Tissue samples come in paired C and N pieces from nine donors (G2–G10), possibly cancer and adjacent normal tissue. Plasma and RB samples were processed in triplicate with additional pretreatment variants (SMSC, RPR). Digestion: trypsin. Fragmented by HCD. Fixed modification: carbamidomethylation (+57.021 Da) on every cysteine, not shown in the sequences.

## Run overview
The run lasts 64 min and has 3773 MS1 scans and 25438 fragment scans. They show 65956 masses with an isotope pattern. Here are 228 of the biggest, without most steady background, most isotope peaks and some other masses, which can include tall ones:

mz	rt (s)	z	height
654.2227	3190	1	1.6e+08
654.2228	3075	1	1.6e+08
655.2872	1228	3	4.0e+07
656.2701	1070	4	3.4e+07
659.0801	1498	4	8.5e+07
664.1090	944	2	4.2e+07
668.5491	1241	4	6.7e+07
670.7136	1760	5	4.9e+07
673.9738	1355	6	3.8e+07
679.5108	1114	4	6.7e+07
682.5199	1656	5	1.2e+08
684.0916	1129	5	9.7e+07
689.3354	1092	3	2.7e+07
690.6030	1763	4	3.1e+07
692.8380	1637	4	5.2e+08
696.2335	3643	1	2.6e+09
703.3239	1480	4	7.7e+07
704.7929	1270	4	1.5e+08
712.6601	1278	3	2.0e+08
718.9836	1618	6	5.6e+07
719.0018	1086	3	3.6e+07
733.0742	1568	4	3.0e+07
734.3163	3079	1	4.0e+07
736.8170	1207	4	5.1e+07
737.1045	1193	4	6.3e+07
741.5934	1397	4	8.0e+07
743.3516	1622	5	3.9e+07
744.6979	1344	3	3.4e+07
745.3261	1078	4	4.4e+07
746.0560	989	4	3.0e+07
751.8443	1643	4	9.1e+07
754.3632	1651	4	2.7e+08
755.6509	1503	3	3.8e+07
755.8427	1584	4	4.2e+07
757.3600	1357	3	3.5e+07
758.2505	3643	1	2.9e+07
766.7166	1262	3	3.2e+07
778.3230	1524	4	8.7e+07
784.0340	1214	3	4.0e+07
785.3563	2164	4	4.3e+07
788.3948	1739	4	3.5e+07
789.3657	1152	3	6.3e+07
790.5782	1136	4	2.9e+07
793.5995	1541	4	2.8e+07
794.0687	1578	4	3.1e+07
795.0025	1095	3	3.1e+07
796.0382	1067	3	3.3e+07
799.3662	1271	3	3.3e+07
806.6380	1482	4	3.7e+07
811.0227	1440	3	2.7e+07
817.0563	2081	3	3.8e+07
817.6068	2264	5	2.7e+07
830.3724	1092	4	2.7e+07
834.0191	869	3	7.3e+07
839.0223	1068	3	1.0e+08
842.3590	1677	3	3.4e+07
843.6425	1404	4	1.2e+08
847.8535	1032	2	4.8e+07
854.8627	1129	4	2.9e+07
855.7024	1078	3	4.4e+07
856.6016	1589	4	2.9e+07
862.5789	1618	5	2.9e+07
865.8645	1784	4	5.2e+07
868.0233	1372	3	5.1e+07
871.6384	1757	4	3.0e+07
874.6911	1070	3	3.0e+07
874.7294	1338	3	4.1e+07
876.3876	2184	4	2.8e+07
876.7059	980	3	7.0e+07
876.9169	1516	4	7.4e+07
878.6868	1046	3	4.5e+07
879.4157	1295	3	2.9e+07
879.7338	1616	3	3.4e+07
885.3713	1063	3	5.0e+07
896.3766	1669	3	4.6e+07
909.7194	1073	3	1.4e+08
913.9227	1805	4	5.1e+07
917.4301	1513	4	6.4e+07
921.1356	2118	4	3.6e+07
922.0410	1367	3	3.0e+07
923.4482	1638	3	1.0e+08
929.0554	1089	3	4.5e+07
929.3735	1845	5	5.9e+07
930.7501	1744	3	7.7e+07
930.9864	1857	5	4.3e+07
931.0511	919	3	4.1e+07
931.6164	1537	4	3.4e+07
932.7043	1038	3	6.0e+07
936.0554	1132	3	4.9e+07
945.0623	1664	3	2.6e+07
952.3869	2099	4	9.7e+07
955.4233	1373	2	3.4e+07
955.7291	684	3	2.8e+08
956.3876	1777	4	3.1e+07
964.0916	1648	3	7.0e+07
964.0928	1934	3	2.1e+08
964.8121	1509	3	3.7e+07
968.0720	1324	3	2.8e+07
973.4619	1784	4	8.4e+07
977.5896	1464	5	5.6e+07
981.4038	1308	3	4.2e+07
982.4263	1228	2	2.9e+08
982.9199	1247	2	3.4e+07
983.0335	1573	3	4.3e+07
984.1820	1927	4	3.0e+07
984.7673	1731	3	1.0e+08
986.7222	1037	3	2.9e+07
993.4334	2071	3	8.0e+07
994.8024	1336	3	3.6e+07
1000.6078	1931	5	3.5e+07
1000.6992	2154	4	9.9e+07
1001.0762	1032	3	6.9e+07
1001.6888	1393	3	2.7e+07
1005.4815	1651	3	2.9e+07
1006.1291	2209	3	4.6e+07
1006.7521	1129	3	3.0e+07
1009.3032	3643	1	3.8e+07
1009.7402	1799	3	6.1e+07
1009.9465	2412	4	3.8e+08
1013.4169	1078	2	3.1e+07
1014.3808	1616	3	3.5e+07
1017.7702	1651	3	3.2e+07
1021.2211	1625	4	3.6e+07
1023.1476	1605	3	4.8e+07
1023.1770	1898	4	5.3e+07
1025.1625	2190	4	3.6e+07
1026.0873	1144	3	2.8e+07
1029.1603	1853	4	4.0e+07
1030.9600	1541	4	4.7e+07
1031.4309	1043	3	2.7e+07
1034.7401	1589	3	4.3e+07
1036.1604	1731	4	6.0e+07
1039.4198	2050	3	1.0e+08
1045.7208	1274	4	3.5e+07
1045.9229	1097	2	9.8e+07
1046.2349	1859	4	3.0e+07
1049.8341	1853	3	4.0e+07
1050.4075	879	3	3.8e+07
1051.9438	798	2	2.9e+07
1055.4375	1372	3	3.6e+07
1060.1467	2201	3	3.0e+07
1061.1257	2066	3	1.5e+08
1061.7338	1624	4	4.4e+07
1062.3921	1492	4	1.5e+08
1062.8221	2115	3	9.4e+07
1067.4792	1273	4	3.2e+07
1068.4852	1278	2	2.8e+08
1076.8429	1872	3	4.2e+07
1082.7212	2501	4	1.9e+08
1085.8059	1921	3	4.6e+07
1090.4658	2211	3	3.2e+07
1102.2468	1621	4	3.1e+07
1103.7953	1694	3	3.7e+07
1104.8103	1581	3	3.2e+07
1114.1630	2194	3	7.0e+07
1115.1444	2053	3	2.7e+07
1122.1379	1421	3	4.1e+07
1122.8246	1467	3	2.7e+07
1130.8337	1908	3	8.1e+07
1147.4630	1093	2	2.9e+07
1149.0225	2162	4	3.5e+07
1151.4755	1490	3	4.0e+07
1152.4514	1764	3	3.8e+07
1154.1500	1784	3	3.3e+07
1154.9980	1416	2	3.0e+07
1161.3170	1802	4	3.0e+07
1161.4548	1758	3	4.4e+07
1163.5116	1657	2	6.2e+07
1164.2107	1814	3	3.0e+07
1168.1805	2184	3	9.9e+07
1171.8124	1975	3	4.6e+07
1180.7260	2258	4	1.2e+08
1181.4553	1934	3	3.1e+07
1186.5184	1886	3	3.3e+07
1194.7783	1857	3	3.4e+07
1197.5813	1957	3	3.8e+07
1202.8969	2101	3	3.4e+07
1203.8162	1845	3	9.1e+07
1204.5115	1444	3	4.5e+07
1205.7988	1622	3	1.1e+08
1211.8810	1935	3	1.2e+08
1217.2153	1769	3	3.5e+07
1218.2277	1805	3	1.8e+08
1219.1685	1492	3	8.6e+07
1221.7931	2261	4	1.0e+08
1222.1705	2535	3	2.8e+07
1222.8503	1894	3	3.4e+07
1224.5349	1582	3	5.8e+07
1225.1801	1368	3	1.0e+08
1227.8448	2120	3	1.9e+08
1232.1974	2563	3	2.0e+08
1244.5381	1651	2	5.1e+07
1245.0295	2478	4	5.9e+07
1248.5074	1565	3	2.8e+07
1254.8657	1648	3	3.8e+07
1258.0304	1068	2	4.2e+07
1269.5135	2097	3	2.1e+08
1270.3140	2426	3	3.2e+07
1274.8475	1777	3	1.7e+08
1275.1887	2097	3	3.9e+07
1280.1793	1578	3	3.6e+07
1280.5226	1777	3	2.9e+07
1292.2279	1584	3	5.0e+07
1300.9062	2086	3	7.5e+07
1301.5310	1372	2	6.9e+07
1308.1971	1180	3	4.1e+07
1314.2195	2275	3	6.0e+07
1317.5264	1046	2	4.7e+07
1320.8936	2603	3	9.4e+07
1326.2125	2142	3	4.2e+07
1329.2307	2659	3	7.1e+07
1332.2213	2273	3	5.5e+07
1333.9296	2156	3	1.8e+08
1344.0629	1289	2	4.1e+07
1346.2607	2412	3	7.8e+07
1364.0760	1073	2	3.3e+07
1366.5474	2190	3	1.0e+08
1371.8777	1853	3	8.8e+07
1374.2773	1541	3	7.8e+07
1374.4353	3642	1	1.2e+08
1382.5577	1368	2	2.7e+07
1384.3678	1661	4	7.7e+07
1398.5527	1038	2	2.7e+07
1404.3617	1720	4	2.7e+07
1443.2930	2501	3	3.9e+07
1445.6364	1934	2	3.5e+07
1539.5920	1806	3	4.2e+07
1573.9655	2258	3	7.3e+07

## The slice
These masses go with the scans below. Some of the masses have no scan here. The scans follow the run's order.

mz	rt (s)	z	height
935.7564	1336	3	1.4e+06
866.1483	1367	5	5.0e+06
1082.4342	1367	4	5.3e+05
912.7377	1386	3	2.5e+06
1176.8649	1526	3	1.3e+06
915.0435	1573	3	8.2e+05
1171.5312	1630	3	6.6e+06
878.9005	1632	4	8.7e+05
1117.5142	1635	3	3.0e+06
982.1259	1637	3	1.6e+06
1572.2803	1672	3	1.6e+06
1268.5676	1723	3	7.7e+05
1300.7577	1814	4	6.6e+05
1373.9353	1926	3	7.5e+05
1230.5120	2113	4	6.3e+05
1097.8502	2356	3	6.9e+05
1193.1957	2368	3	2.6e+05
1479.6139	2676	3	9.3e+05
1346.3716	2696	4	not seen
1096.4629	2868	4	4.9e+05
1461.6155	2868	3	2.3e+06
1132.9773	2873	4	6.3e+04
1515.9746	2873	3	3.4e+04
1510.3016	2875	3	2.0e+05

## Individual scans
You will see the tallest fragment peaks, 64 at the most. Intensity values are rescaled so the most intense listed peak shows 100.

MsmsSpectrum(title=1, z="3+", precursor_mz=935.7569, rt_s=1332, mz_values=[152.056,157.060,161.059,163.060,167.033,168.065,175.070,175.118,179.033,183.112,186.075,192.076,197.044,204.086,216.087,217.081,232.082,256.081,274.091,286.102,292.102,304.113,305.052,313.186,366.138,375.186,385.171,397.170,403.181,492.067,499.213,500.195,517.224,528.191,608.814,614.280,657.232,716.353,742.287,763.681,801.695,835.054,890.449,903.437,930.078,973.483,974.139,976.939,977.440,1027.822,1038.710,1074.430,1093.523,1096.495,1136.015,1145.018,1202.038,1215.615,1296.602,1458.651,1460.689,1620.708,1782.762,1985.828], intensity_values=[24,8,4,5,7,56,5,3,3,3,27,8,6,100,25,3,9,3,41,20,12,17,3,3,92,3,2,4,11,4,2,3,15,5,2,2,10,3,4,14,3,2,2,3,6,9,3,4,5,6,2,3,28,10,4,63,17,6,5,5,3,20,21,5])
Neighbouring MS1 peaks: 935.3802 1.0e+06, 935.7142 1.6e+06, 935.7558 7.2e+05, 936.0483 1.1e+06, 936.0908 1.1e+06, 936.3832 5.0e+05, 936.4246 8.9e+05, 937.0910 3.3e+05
Proposed sequence: SSEVNPPSDETDSSSAPSKEQLEQEK
How sure: high, 90%
Peaks accounted for:
ion	m/z
y21 2+	1145.018
b3-H2O	286.102
y22 2+	1202.038
b3	304.113
b5	517.224
b4	403.181
y20 2+	1096.495
b2-H2O	157.060
y10	1215.615
prec-NH3 3+	930.078
b2	175.070
y21-H2O 2+	1136.015
internal PPSD	397.170
a4	375.186
b5-NH3	500.195
y7	903.437
internal PSK	313.186
b5-H2O	499.213
b4-H2O	385.171
b6	614.280

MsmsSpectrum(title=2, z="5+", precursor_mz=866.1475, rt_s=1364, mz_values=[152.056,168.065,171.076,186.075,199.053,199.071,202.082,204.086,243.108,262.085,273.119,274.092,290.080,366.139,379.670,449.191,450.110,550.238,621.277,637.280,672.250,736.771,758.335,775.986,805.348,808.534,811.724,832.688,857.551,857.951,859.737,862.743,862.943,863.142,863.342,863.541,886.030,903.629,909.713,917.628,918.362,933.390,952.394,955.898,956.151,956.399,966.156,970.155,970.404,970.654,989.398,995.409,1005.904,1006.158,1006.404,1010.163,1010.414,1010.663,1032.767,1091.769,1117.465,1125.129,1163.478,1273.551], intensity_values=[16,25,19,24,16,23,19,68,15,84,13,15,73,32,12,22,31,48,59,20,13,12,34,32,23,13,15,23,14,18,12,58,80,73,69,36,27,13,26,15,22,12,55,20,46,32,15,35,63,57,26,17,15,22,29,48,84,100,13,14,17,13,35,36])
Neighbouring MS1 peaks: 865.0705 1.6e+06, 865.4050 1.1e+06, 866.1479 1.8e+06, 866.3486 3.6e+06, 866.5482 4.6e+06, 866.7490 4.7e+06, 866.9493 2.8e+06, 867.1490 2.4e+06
Proposed sequence: CECGPGGHVTCQEGAACGPHEECRLEDGVQACHATGCGR
How sure: high, 90%
Peaks accounted for:
ion	m/z
a2	262.085
prec-NH3 5+ 13C	862.943
prec-NH3 5+ 13C2	863.142
b2	290.080
prec-NH3 5+ 13C3	863.342
y6	621.277
prec-NH3 5+	862.743
y26 3+	952.394
y5	550.238
y12	1273.551
y7	758.335
b3	450.110
y23 3+	886.030
y9	989.398
y24 3+	909.713
y22 3+	832.688
y8	918.362
y4	449.191
y12 2+	637.280
y10	1117.465
y27 3+	995.409
b12 2+	672.250
y30 3+	1125.129
b13 2+	736.771
y7 2+	379.670
y25 3+	933.390

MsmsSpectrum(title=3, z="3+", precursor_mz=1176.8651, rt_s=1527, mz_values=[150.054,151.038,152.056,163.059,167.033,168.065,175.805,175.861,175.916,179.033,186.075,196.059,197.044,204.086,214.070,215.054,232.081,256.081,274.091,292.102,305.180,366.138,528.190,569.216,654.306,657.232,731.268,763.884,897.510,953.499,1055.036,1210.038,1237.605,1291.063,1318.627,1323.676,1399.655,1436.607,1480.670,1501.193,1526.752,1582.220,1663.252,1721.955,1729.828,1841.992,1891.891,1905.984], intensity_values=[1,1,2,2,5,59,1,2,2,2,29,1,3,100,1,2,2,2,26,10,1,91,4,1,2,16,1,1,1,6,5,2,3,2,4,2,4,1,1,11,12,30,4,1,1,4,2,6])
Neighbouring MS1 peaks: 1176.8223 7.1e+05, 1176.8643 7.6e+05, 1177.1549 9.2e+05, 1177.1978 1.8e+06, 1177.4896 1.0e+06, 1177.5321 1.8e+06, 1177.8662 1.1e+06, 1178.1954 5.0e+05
Proposed sequence: no reliable match

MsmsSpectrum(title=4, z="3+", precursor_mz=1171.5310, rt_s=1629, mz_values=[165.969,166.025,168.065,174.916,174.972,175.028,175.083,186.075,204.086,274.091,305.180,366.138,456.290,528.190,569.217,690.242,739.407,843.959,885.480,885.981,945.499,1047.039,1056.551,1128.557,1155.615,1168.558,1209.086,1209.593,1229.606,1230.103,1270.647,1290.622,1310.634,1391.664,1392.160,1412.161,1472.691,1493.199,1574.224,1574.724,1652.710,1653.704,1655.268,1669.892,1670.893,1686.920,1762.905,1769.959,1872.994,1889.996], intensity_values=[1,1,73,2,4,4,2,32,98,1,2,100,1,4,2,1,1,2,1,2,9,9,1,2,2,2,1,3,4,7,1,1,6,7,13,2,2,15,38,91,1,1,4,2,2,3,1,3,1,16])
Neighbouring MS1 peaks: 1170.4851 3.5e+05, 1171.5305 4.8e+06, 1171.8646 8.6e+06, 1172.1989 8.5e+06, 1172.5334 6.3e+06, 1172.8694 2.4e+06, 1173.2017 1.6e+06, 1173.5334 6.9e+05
Proposed sequence: VTVRPGESVMVN[Glycan:HexNAc5Hex5]ISAK
How sure: high, 90%
Peaks accounted for:
ion	m/z
ox HexHexNAc	366.138
ox HexNAc	204.086
ox HexNAc-2H2O	168.065
ox HexNAc-H2O	186.075
Y1	1889.996
Y2 2+	1047.039
Y1 2+	945.499
ox Hex2HexNAc	528.190
Y0	1686.920
Y4 2+ 13C	1209.593
y3	305.180
Y0 2+	843.959
b11	1155.615
b10	1056.551
b4	456.290
b7	739.407
Y4 2+	1209.086

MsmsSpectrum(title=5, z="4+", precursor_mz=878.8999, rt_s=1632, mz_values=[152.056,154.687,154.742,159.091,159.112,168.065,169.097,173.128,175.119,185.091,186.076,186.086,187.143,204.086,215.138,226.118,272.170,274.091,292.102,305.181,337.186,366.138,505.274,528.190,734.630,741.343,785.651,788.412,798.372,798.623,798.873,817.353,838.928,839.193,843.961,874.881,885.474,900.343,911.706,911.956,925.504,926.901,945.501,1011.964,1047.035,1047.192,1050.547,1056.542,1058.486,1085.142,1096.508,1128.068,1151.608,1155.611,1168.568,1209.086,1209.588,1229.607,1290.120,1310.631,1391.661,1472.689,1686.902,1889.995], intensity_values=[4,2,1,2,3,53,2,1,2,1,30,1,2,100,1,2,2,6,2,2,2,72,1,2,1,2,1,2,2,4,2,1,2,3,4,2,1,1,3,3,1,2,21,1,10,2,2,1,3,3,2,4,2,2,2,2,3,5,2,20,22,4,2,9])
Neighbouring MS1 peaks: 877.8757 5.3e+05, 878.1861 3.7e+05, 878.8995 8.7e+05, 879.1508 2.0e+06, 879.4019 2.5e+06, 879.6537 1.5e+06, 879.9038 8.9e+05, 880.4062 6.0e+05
Proposed sequence: VTVRPGESVMVNISAK plus an N-glycan near 1826 Da; its composition is open
How sure: high, 90%
Peaks accounted for:
ion	m/z
ox HexNAc	204.086
ox HexHexNAc	366.138
ox HexNAc-2H2O	168.065
ox HexNAc-H2O	186.076
Y1 2+	945.501
Y2 2+	1047.035
Y1	1889.995
Y3 2+	1128.068
Y0 2+	843.961
Y4 2+ 13C	1209.588
ox Hex2HexNAc	528.190
Y0	1686.902
Y4 2+	1209.086
y3	305.181
b11	1155.611
Y5 2+	1290.120
a2	173.128
b10	1056.542
b9	925.504

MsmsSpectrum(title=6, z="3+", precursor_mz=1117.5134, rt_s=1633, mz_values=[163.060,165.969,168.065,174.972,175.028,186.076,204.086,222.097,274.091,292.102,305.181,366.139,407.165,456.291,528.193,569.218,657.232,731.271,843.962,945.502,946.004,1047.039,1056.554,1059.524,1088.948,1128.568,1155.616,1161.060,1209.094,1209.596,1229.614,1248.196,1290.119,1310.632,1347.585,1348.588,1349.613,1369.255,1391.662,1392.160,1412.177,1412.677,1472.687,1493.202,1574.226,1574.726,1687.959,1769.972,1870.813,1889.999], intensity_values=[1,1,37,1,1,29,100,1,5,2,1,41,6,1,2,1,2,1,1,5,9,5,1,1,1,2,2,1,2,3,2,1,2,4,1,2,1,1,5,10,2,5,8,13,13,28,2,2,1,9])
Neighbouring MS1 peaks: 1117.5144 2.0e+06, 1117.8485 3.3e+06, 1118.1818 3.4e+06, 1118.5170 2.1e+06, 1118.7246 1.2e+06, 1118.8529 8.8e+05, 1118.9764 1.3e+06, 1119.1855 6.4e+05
Proposed sequence: VTVRPGESVMVNISAK with an N-glycan of about 1664 Da, composition not settled
How sure: high, 90%
Peaks accounted for:
ion	m/z
ox HexNAc	204.086
ox HexHexNAc	366.139
ox HexNAc-2H2O	168.065
ox HexNAc-H2O	186.076
Y1	1889.999
Y1 2+ 13C	946.004
Y1 2+	945.502
Y2 2+	1047.039
Y4 2+ 13C	1209.596
ox Hex2HexNAc	528.193
Y4 2+	1209.094
Y5 2+	1290.119
b11	1155.616
Y0 2+	843.962
b4	456.291
b10	1056.554
y3	305.181

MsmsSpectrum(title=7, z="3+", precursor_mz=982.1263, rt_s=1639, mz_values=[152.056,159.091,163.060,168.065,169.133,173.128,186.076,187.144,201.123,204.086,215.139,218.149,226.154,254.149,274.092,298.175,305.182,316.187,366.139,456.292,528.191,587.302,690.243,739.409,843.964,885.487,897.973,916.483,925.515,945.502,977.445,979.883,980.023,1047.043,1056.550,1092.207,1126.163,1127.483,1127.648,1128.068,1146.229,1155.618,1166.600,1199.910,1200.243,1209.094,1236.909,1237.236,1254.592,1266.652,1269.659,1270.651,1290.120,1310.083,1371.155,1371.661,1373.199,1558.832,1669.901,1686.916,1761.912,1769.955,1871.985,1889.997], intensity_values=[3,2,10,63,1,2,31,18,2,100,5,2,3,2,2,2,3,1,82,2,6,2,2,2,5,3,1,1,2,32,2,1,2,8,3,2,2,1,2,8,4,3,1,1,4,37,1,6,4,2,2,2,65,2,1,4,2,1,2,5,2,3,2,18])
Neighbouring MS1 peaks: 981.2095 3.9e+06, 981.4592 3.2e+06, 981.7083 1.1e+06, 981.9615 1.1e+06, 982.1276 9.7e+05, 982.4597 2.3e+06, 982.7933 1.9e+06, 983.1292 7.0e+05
Proposed sequence: VTVRPGESVMVN[Glycan:HexNAc3Hex4]ISAK
How sure: high, 90%
Peaks accounted for:
ion	m/z
ox HexNAc	204.086
ox HexHexNAc	366.139
Y5 2+	1290.120
ox HexNAc-2H2O	168.065
Y4 2+	1209.094
Y1 2+	945.502
ox HexNAc-H2O	186.076
Y1	1889.997
Y2 2+	1047.043
Y3 2+	1128.068
ox Hex2HexNAc	528.191
Y0	1686.916
Y0 2+	843.964
y3	305.182
b10	1056.550
b11	1155.618
b9	925.515
a2	173.128
b12	1269.659
y2	218.149
b7	739.409
b2	201.123
b4	456.292

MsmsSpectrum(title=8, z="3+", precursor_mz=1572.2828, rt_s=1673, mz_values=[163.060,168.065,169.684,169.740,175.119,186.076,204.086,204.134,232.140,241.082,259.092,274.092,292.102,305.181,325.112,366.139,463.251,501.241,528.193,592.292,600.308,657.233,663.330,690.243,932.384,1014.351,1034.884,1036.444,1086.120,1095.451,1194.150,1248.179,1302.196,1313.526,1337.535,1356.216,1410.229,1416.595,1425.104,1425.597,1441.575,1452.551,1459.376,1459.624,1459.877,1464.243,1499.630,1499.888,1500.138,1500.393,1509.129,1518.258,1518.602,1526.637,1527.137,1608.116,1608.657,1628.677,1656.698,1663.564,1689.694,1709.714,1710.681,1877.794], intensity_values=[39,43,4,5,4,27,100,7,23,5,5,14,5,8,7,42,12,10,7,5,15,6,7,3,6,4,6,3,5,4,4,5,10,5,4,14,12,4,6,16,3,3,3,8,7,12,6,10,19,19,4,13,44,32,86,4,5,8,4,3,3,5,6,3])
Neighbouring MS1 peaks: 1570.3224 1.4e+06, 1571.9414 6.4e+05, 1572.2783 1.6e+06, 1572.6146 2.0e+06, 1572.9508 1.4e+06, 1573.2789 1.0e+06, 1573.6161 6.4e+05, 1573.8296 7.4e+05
Proposed sequence: GYYNQSEAGSHTLQSMYGCDVGPDGR plus an N-glycan near 1865 Da; its composition is open, taking the precursor as the M+1 isotope peak
How sure: high, 90%
Peaks accounted for:
ion	m/z
ox HexNAc	204.086
Y1 2+ 13C	1527.137
ox HexNAc-2H2O	168.065
ox HexHexNAc	366.139
Y1 2+	1526.637
ox HexNAc-H2O	186.076
y2	232.140
Y0 2+ 13C	1425.597
y6	600.308
y5	501.241
ox Hex2HexNAc	528.193
y9	932.384
Y0 2+	1425.104
y12	1313.526
y10	1095.451
y1	175.119
y13	1441.575

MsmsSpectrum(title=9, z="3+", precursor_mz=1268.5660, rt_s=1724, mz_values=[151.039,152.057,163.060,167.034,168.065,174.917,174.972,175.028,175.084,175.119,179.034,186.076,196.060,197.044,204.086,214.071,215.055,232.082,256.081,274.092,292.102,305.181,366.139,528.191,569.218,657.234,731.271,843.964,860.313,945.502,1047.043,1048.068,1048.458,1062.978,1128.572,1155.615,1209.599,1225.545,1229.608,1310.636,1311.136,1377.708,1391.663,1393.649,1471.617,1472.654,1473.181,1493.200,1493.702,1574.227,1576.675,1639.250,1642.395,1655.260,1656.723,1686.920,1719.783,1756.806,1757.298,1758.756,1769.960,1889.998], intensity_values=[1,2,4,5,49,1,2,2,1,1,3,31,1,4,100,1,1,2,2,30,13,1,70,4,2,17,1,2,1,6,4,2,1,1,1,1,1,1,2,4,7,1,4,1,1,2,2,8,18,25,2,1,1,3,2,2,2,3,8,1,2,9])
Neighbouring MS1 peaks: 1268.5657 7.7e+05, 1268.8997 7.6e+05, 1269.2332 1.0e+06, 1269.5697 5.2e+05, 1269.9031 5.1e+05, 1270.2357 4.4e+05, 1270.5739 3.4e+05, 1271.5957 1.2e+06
Proposed sequence: no reliable match

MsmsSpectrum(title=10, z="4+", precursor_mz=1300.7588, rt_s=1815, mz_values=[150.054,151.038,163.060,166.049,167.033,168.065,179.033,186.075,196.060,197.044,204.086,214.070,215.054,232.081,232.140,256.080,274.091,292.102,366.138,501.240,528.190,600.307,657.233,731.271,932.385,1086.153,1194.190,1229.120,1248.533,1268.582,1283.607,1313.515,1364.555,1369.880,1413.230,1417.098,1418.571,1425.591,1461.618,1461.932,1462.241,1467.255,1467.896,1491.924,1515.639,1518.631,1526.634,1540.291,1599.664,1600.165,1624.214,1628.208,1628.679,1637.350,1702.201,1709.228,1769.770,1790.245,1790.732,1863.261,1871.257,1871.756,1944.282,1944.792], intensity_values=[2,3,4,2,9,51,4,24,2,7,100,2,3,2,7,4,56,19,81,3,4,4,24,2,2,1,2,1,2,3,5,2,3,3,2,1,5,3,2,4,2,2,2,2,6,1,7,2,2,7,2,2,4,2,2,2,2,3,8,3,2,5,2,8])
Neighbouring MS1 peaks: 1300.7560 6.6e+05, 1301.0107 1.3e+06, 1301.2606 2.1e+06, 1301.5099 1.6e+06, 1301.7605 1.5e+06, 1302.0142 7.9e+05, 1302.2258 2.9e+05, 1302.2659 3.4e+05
Proposed sequence: GYYN[Glycan:HexNAc4Hex5Fuc1NeuAc2]QSEAGSHTLQSMYGCDVGPDGR
How sure: high, 90%
Peaks accounted for:
ion	m/z
ox HexNAc	204.086
ox HexHexNAc	366.138
ox NeuAc-H2O	274.091
ox HexNAc-2H2O	168.065
ox HexHexNAcNeuAc	657.233
ox HexNAc-H2O	186.075
ox NeuAc	292.102
y2	232.140
Y1 2+	1526.634
Y1+Fuc 2+ 13C	1600.165
Y5 2+ 13C	1871.756
y6	600.307
ox Hex2HexNAc	528.190
y5	501.240
Y1+Fuc 2+	1599.664
y9	932.385
y12	1313.515
Y5 2+	1871.257

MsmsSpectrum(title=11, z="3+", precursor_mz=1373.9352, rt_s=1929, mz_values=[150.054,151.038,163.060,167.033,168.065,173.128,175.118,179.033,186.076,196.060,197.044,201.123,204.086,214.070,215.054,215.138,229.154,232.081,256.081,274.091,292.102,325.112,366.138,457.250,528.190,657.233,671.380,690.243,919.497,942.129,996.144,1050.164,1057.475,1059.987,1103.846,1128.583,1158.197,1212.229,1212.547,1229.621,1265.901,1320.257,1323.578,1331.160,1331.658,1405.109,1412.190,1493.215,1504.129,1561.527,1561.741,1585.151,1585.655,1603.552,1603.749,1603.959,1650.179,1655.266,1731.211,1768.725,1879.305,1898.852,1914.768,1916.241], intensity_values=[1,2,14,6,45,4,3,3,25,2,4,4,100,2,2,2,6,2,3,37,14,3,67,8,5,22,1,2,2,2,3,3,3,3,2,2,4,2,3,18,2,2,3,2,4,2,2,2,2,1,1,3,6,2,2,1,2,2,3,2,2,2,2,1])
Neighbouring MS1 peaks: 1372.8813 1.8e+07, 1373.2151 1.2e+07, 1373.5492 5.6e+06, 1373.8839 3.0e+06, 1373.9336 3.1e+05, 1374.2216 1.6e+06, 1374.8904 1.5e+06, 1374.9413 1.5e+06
Proposed sequence: no reliable match

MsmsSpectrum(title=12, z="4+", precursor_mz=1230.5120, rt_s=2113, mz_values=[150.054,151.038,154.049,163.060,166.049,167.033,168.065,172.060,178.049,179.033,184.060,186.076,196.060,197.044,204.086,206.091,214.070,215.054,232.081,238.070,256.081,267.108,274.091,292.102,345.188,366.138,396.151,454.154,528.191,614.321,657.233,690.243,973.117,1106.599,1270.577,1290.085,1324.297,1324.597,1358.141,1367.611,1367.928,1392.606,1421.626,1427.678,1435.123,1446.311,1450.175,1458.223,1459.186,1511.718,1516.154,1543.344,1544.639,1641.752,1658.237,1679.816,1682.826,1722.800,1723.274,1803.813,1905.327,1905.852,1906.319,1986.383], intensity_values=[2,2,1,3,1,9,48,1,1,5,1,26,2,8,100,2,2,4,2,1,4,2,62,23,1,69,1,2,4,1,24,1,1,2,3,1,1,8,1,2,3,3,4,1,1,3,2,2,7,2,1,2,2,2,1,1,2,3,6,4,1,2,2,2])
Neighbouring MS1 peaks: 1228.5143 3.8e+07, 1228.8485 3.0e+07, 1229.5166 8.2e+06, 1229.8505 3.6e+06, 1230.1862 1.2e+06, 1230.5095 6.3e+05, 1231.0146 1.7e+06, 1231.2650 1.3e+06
Proposed sequence: no peptide assigned

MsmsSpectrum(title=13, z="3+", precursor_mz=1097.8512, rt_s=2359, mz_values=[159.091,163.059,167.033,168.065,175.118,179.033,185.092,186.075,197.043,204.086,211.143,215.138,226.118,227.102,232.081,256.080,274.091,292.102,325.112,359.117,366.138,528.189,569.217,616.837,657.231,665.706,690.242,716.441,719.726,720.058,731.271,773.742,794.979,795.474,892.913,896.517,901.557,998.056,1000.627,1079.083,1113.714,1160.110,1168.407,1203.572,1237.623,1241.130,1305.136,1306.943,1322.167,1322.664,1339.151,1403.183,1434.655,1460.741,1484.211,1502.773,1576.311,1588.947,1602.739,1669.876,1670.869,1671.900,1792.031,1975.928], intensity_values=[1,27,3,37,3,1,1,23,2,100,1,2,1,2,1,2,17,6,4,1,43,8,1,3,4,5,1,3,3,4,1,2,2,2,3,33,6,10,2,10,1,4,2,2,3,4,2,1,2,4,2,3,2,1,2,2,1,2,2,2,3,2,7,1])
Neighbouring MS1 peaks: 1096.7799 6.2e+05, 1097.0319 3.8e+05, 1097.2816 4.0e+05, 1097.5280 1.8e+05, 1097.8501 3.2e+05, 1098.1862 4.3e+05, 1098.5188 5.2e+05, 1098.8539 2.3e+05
Proposed sequence: LNFTLVGKPLLAFR plus an N-glycan near 1703 Da; its composition is open
How sure: high, 90%
Peaks accounted for:
ion	m/z
ox HexNAc	204.086
ox HexHexNAc	366.138
ox HexNAc-2H2O	168.065
Y1 2+	896.517
ox HexNAc-H2O	186.075
Y3 2+	1079.083
Y2 2+	998.056
ox Hex2HexNAc	528.189
Y1	1792.031
y8	901.557
Y2 3+	665.706
Y3 3+ 13C	720.058
Y4 2+	1160.110
Y5 2+	1241.130
y6	716.441
Y3 3+	719.726
y1	175.118
Y4 3+	773.742
Y0 2+ 13C	795.474
Y0	1588.947
y9	1000.627
internal TL	215.138
Y0 2+	794.979
internal PL	211.143
y10	1113.714

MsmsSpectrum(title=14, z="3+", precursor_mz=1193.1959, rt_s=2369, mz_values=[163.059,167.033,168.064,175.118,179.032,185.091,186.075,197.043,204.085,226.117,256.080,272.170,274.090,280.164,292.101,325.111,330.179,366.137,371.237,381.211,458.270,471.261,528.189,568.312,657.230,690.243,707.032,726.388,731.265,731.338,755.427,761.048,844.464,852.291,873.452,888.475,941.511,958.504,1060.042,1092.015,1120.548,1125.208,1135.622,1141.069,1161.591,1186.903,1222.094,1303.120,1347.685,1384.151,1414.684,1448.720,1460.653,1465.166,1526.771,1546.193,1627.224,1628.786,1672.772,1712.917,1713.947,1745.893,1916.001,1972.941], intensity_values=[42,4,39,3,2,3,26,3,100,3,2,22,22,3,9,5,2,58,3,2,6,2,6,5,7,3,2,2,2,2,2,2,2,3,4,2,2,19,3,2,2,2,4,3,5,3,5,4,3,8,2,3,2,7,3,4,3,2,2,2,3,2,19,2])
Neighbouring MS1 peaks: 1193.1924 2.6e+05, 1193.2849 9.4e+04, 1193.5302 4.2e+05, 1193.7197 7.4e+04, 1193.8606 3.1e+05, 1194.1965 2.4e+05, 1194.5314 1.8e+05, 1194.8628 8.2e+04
Proposed sequence: GLPSLTSVSWNISVPR carrying about 1865 Da of N-glycan of unsettled composition
How sure: high, 90%
Peaks accounted for:
ion	m/z
ox HexNAc	204.085
ox HexHexNAc	366.137
ox HexNAc-2H2O	168.064
ox HexNAc-H2O	186.075
y2	272.170
y8	958.504
Y1	1916.001
ox Hex2HexNAc	528.189
y4	458.270
Y4 2+	1222.094
Y5 2+	1303.120
Y2 2+	1060.042
y3	371.237
Y3 2+	1141.069
internal PS	185.091
y1	175.118
Y2 3+	707.032
Y3 3+	761.048
Y0	1712.917
b8	755.427

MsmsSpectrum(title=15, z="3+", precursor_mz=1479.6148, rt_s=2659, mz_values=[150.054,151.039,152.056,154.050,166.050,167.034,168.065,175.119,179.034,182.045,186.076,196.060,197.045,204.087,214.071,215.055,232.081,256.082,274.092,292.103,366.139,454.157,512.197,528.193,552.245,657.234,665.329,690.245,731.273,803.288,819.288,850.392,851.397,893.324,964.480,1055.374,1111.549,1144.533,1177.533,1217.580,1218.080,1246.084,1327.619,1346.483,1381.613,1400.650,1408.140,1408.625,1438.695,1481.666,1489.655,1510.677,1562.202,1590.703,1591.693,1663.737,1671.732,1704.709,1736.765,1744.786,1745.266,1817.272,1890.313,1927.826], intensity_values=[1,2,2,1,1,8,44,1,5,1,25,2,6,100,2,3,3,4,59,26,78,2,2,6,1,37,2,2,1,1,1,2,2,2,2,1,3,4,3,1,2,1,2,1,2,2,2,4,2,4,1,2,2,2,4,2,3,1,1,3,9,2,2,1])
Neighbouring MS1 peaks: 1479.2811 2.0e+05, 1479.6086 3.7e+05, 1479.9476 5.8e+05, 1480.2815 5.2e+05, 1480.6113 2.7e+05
Proposed sequence: LDAFFALEGFPTEPN[Glycan:HexNAc4Hex5Fuc1NeuAc2]SSSR as its M+1 isotope
How sure: high, 90%
Peaks accounted for:
ion	m/z
ox HexNAc	204.087
ox HexHexNAc	366.139
ox NeuAc-H2O	274.092
ox HexNAc-2H2O	168.065
ox HexHexNAcNeuAc	657.234
ox NeuAc	292.103
ox HexNAc-H2O	186.076
ox Hex2HexNAc	528.193
Y1 2+	1144.533
b10	1111.549
Y1+Fuc 2+ 13C	1218.080
Y4 2+	1408.140
b6	665.329
b13	1438.695
ox HexHexNAcFuc	512.197
b9	964.480
Y1+Fuc 2+	1217.580
y1	175.119
Y2 2+	1246.084

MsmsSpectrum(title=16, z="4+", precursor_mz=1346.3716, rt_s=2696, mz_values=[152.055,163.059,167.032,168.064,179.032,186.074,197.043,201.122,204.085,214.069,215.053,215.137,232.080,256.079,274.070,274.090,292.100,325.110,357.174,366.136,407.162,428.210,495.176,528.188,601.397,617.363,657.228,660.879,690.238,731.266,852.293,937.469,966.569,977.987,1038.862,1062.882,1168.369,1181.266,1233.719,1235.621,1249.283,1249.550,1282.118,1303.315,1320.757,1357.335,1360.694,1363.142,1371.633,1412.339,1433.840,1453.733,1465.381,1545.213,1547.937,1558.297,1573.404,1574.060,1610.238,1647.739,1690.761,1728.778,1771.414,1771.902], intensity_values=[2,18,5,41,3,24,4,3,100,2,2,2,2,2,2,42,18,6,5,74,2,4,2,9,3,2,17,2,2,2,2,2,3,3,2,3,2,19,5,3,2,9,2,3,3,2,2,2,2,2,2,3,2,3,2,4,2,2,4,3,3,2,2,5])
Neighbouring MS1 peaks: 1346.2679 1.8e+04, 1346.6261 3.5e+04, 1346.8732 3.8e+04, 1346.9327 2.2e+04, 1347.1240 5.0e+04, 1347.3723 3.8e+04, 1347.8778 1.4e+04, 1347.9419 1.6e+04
Proposed sequence: not identified

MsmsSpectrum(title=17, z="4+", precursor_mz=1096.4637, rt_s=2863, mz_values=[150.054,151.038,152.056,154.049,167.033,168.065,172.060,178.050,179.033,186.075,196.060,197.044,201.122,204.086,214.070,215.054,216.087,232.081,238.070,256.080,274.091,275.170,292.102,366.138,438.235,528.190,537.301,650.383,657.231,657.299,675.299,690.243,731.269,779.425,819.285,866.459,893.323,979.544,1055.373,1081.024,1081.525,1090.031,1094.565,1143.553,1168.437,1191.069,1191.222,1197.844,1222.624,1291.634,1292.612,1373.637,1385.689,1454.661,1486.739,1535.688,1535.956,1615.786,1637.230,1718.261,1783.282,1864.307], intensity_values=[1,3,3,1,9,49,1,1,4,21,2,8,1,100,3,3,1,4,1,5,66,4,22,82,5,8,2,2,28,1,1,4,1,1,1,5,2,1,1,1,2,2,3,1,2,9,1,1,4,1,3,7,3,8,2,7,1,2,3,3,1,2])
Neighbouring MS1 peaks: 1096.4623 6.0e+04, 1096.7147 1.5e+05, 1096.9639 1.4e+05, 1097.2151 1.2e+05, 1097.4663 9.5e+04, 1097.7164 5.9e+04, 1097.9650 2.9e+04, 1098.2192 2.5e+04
Proposed sequence: SLTFN[Glycan:HexNAc4Hex5NeuAc2]ETYQDISELVYGAK
How sure: high, 90%
Peaks accounted for:
ion	m/z
ox HexNAc	204.086
ox HexHexNAc	366.138
ox NeuAc-H2O	274.091
ox HexNAc-2H2O	168.065
ox HexHexNAcNeuAc	657.231
ox NeuAc	292.102
ox HexNAc-H2O	186.075
Y1 2+	1191.069
Y4 2+	1454.661
ox Hex2HexNAc	528.190
Y5 2+	1535.688
Y3 2+	1373.637
y8	866.459
y4	438.235
y3	275.170
y11	1222.624
y10	1094.565
Y2 2+	1292.612
y12	1385.689
y13	1486.739
y5	537.301
y6	650.383
y14	1615.786
y9	979.544
b6-NH3	675.299
b2	201.122
y7	779.425

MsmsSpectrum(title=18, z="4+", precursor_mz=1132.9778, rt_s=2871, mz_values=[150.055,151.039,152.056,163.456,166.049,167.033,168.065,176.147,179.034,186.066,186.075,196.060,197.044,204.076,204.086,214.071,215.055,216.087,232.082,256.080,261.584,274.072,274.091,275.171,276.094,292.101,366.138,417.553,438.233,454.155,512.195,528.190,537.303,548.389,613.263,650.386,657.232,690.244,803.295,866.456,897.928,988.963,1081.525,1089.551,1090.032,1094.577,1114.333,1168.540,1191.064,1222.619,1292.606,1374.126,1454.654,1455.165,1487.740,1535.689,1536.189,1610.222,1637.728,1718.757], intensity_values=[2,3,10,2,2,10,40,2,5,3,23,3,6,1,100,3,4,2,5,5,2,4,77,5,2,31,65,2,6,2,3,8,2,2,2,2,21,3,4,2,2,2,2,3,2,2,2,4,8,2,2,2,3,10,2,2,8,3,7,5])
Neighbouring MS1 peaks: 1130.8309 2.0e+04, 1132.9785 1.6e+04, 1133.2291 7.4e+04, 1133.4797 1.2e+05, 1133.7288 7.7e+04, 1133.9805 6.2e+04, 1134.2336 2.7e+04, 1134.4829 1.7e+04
Proposed sequence: SLTFN[Glycan:HexNAc4Hex5Fuc1NeuAc2]ETYQDISELVYGAK
How sure: high, 90%
Peaks accounted for:
ion	m/z
ox HexNAc	204.086
ox NeuAc-H2O	274.091
ox HexHexNAc	366.138
ox HexNAc-2H2O	168.065
ox NeuAc	292.101
ox HexNAc-H2O	186.075
ox HexHexNAcNeuAc	657.232
Y4 2+ 13C	1455.165
ox Hex2HexNAc	528.190
Y1 2+	1191.064
y4	438.233
y3	275.171
ox HexHexNAcFuc	512.195
Y4 2+	1454.654
y8	866.456
Y2 2+	1292.606
Y5 2+	1535.689
y11	1222.619
y6	650.386
y5	537.303
y10	1094.577

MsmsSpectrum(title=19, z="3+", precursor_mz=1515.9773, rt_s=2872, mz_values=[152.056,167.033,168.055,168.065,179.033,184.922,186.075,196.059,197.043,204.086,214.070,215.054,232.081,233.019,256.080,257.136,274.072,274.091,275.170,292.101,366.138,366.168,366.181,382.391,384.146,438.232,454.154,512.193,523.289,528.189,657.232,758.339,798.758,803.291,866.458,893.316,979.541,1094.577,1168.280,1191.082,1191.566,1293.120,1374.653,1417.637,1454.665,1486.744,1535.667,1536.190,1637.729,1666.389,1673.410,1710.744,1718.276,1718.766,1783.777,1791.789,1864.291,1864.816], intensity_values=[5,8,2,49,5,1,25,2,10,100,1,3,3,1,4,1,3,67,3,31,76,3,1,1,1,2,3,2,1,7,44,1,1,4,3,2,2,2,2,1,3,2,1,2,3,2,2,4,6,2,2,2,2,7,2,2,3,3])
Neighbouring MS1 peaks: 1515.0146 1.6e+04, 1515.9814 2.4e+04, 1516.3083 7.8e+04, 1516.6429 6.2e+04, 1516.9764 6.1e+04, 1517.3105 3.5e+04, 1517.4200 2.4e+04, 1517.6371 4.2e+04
Proposed sequence: none found

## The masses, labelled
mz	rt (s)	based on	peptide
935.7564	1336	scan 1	SSEVNPPSDETDSSSAPSKEQLEQEK
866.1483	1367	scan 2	CECGPGGHVTCQEGAACGPHEECRLEDGVQACHATGCGR
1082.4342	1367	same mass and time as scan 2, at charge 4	CECGPGGHVTCQEGAACGPHEECRLEDGVQACHATGCGR
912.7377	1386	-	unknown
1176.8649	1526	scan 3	unknown
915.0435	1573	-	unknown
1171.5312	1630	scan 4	VTVRPGESVMVN[Glycan:HexNAc5Hex5]ISAK
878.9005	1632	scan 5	VTVRPGESVMVNISAK plus an N-glycan near 1826 Da; its composition is open
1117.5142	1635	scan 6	VTVRPGESVMVNISAK, glycosylated (about 1664 Da of glycan, composition uncertain)
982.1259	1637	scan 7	VTVRPGESVMVN[Glycan:HexNAc3Hex4]ISAK
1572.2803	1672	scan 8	GYYNQSEAGSHTLQSMYGCDVGPDGR plus an N-glycan near 1865 Da; its composition is open, taking the precursor as the M+1 isotope peak
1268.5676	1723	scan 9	unknown
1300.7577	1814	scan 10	GYYN[Glycan:HexNAc4Hex5Fuc1NeuAc2]QSEAGSHTLQSMYGCDVGPDGR
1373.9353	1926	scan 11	unknown
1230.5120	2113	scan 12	unknown
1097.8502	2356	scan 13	LNFTLVGKPLLAFR plus an N-glycan near 1703 Da; its composition is open
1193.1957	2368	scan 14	GLPSLTSVSWNISVPR with an N-glycan of about 1865 Da, composition not settled
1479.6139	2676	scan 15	LDAFFALEGFPTEPN[Glycan:HexNAc4Hex5Fuc1NeuAc2]SSSR as its M+1 isotope
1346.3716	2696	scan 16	unknown
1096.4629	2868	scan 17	SLTFN[Glycan:HexNAc4Hex5NeuAc2]ETYQDISELVYGAK
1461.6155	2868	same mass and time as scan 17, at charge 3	SLTFN[Glycan:HexNAc4Hex5NeuAc2]ETYQDISELVYGAK
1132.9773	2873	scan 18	SLTFN[Glycan:HexNAc4Hex5Fuc1NeuAc2]ETYQDISELVYGAK
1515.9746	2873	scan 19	unknown
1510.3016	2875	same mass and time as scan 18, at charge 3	SLTFN[Glycan:HexNAc4Hex5Fuc1NeuAc2]ETYQDISELVYGAK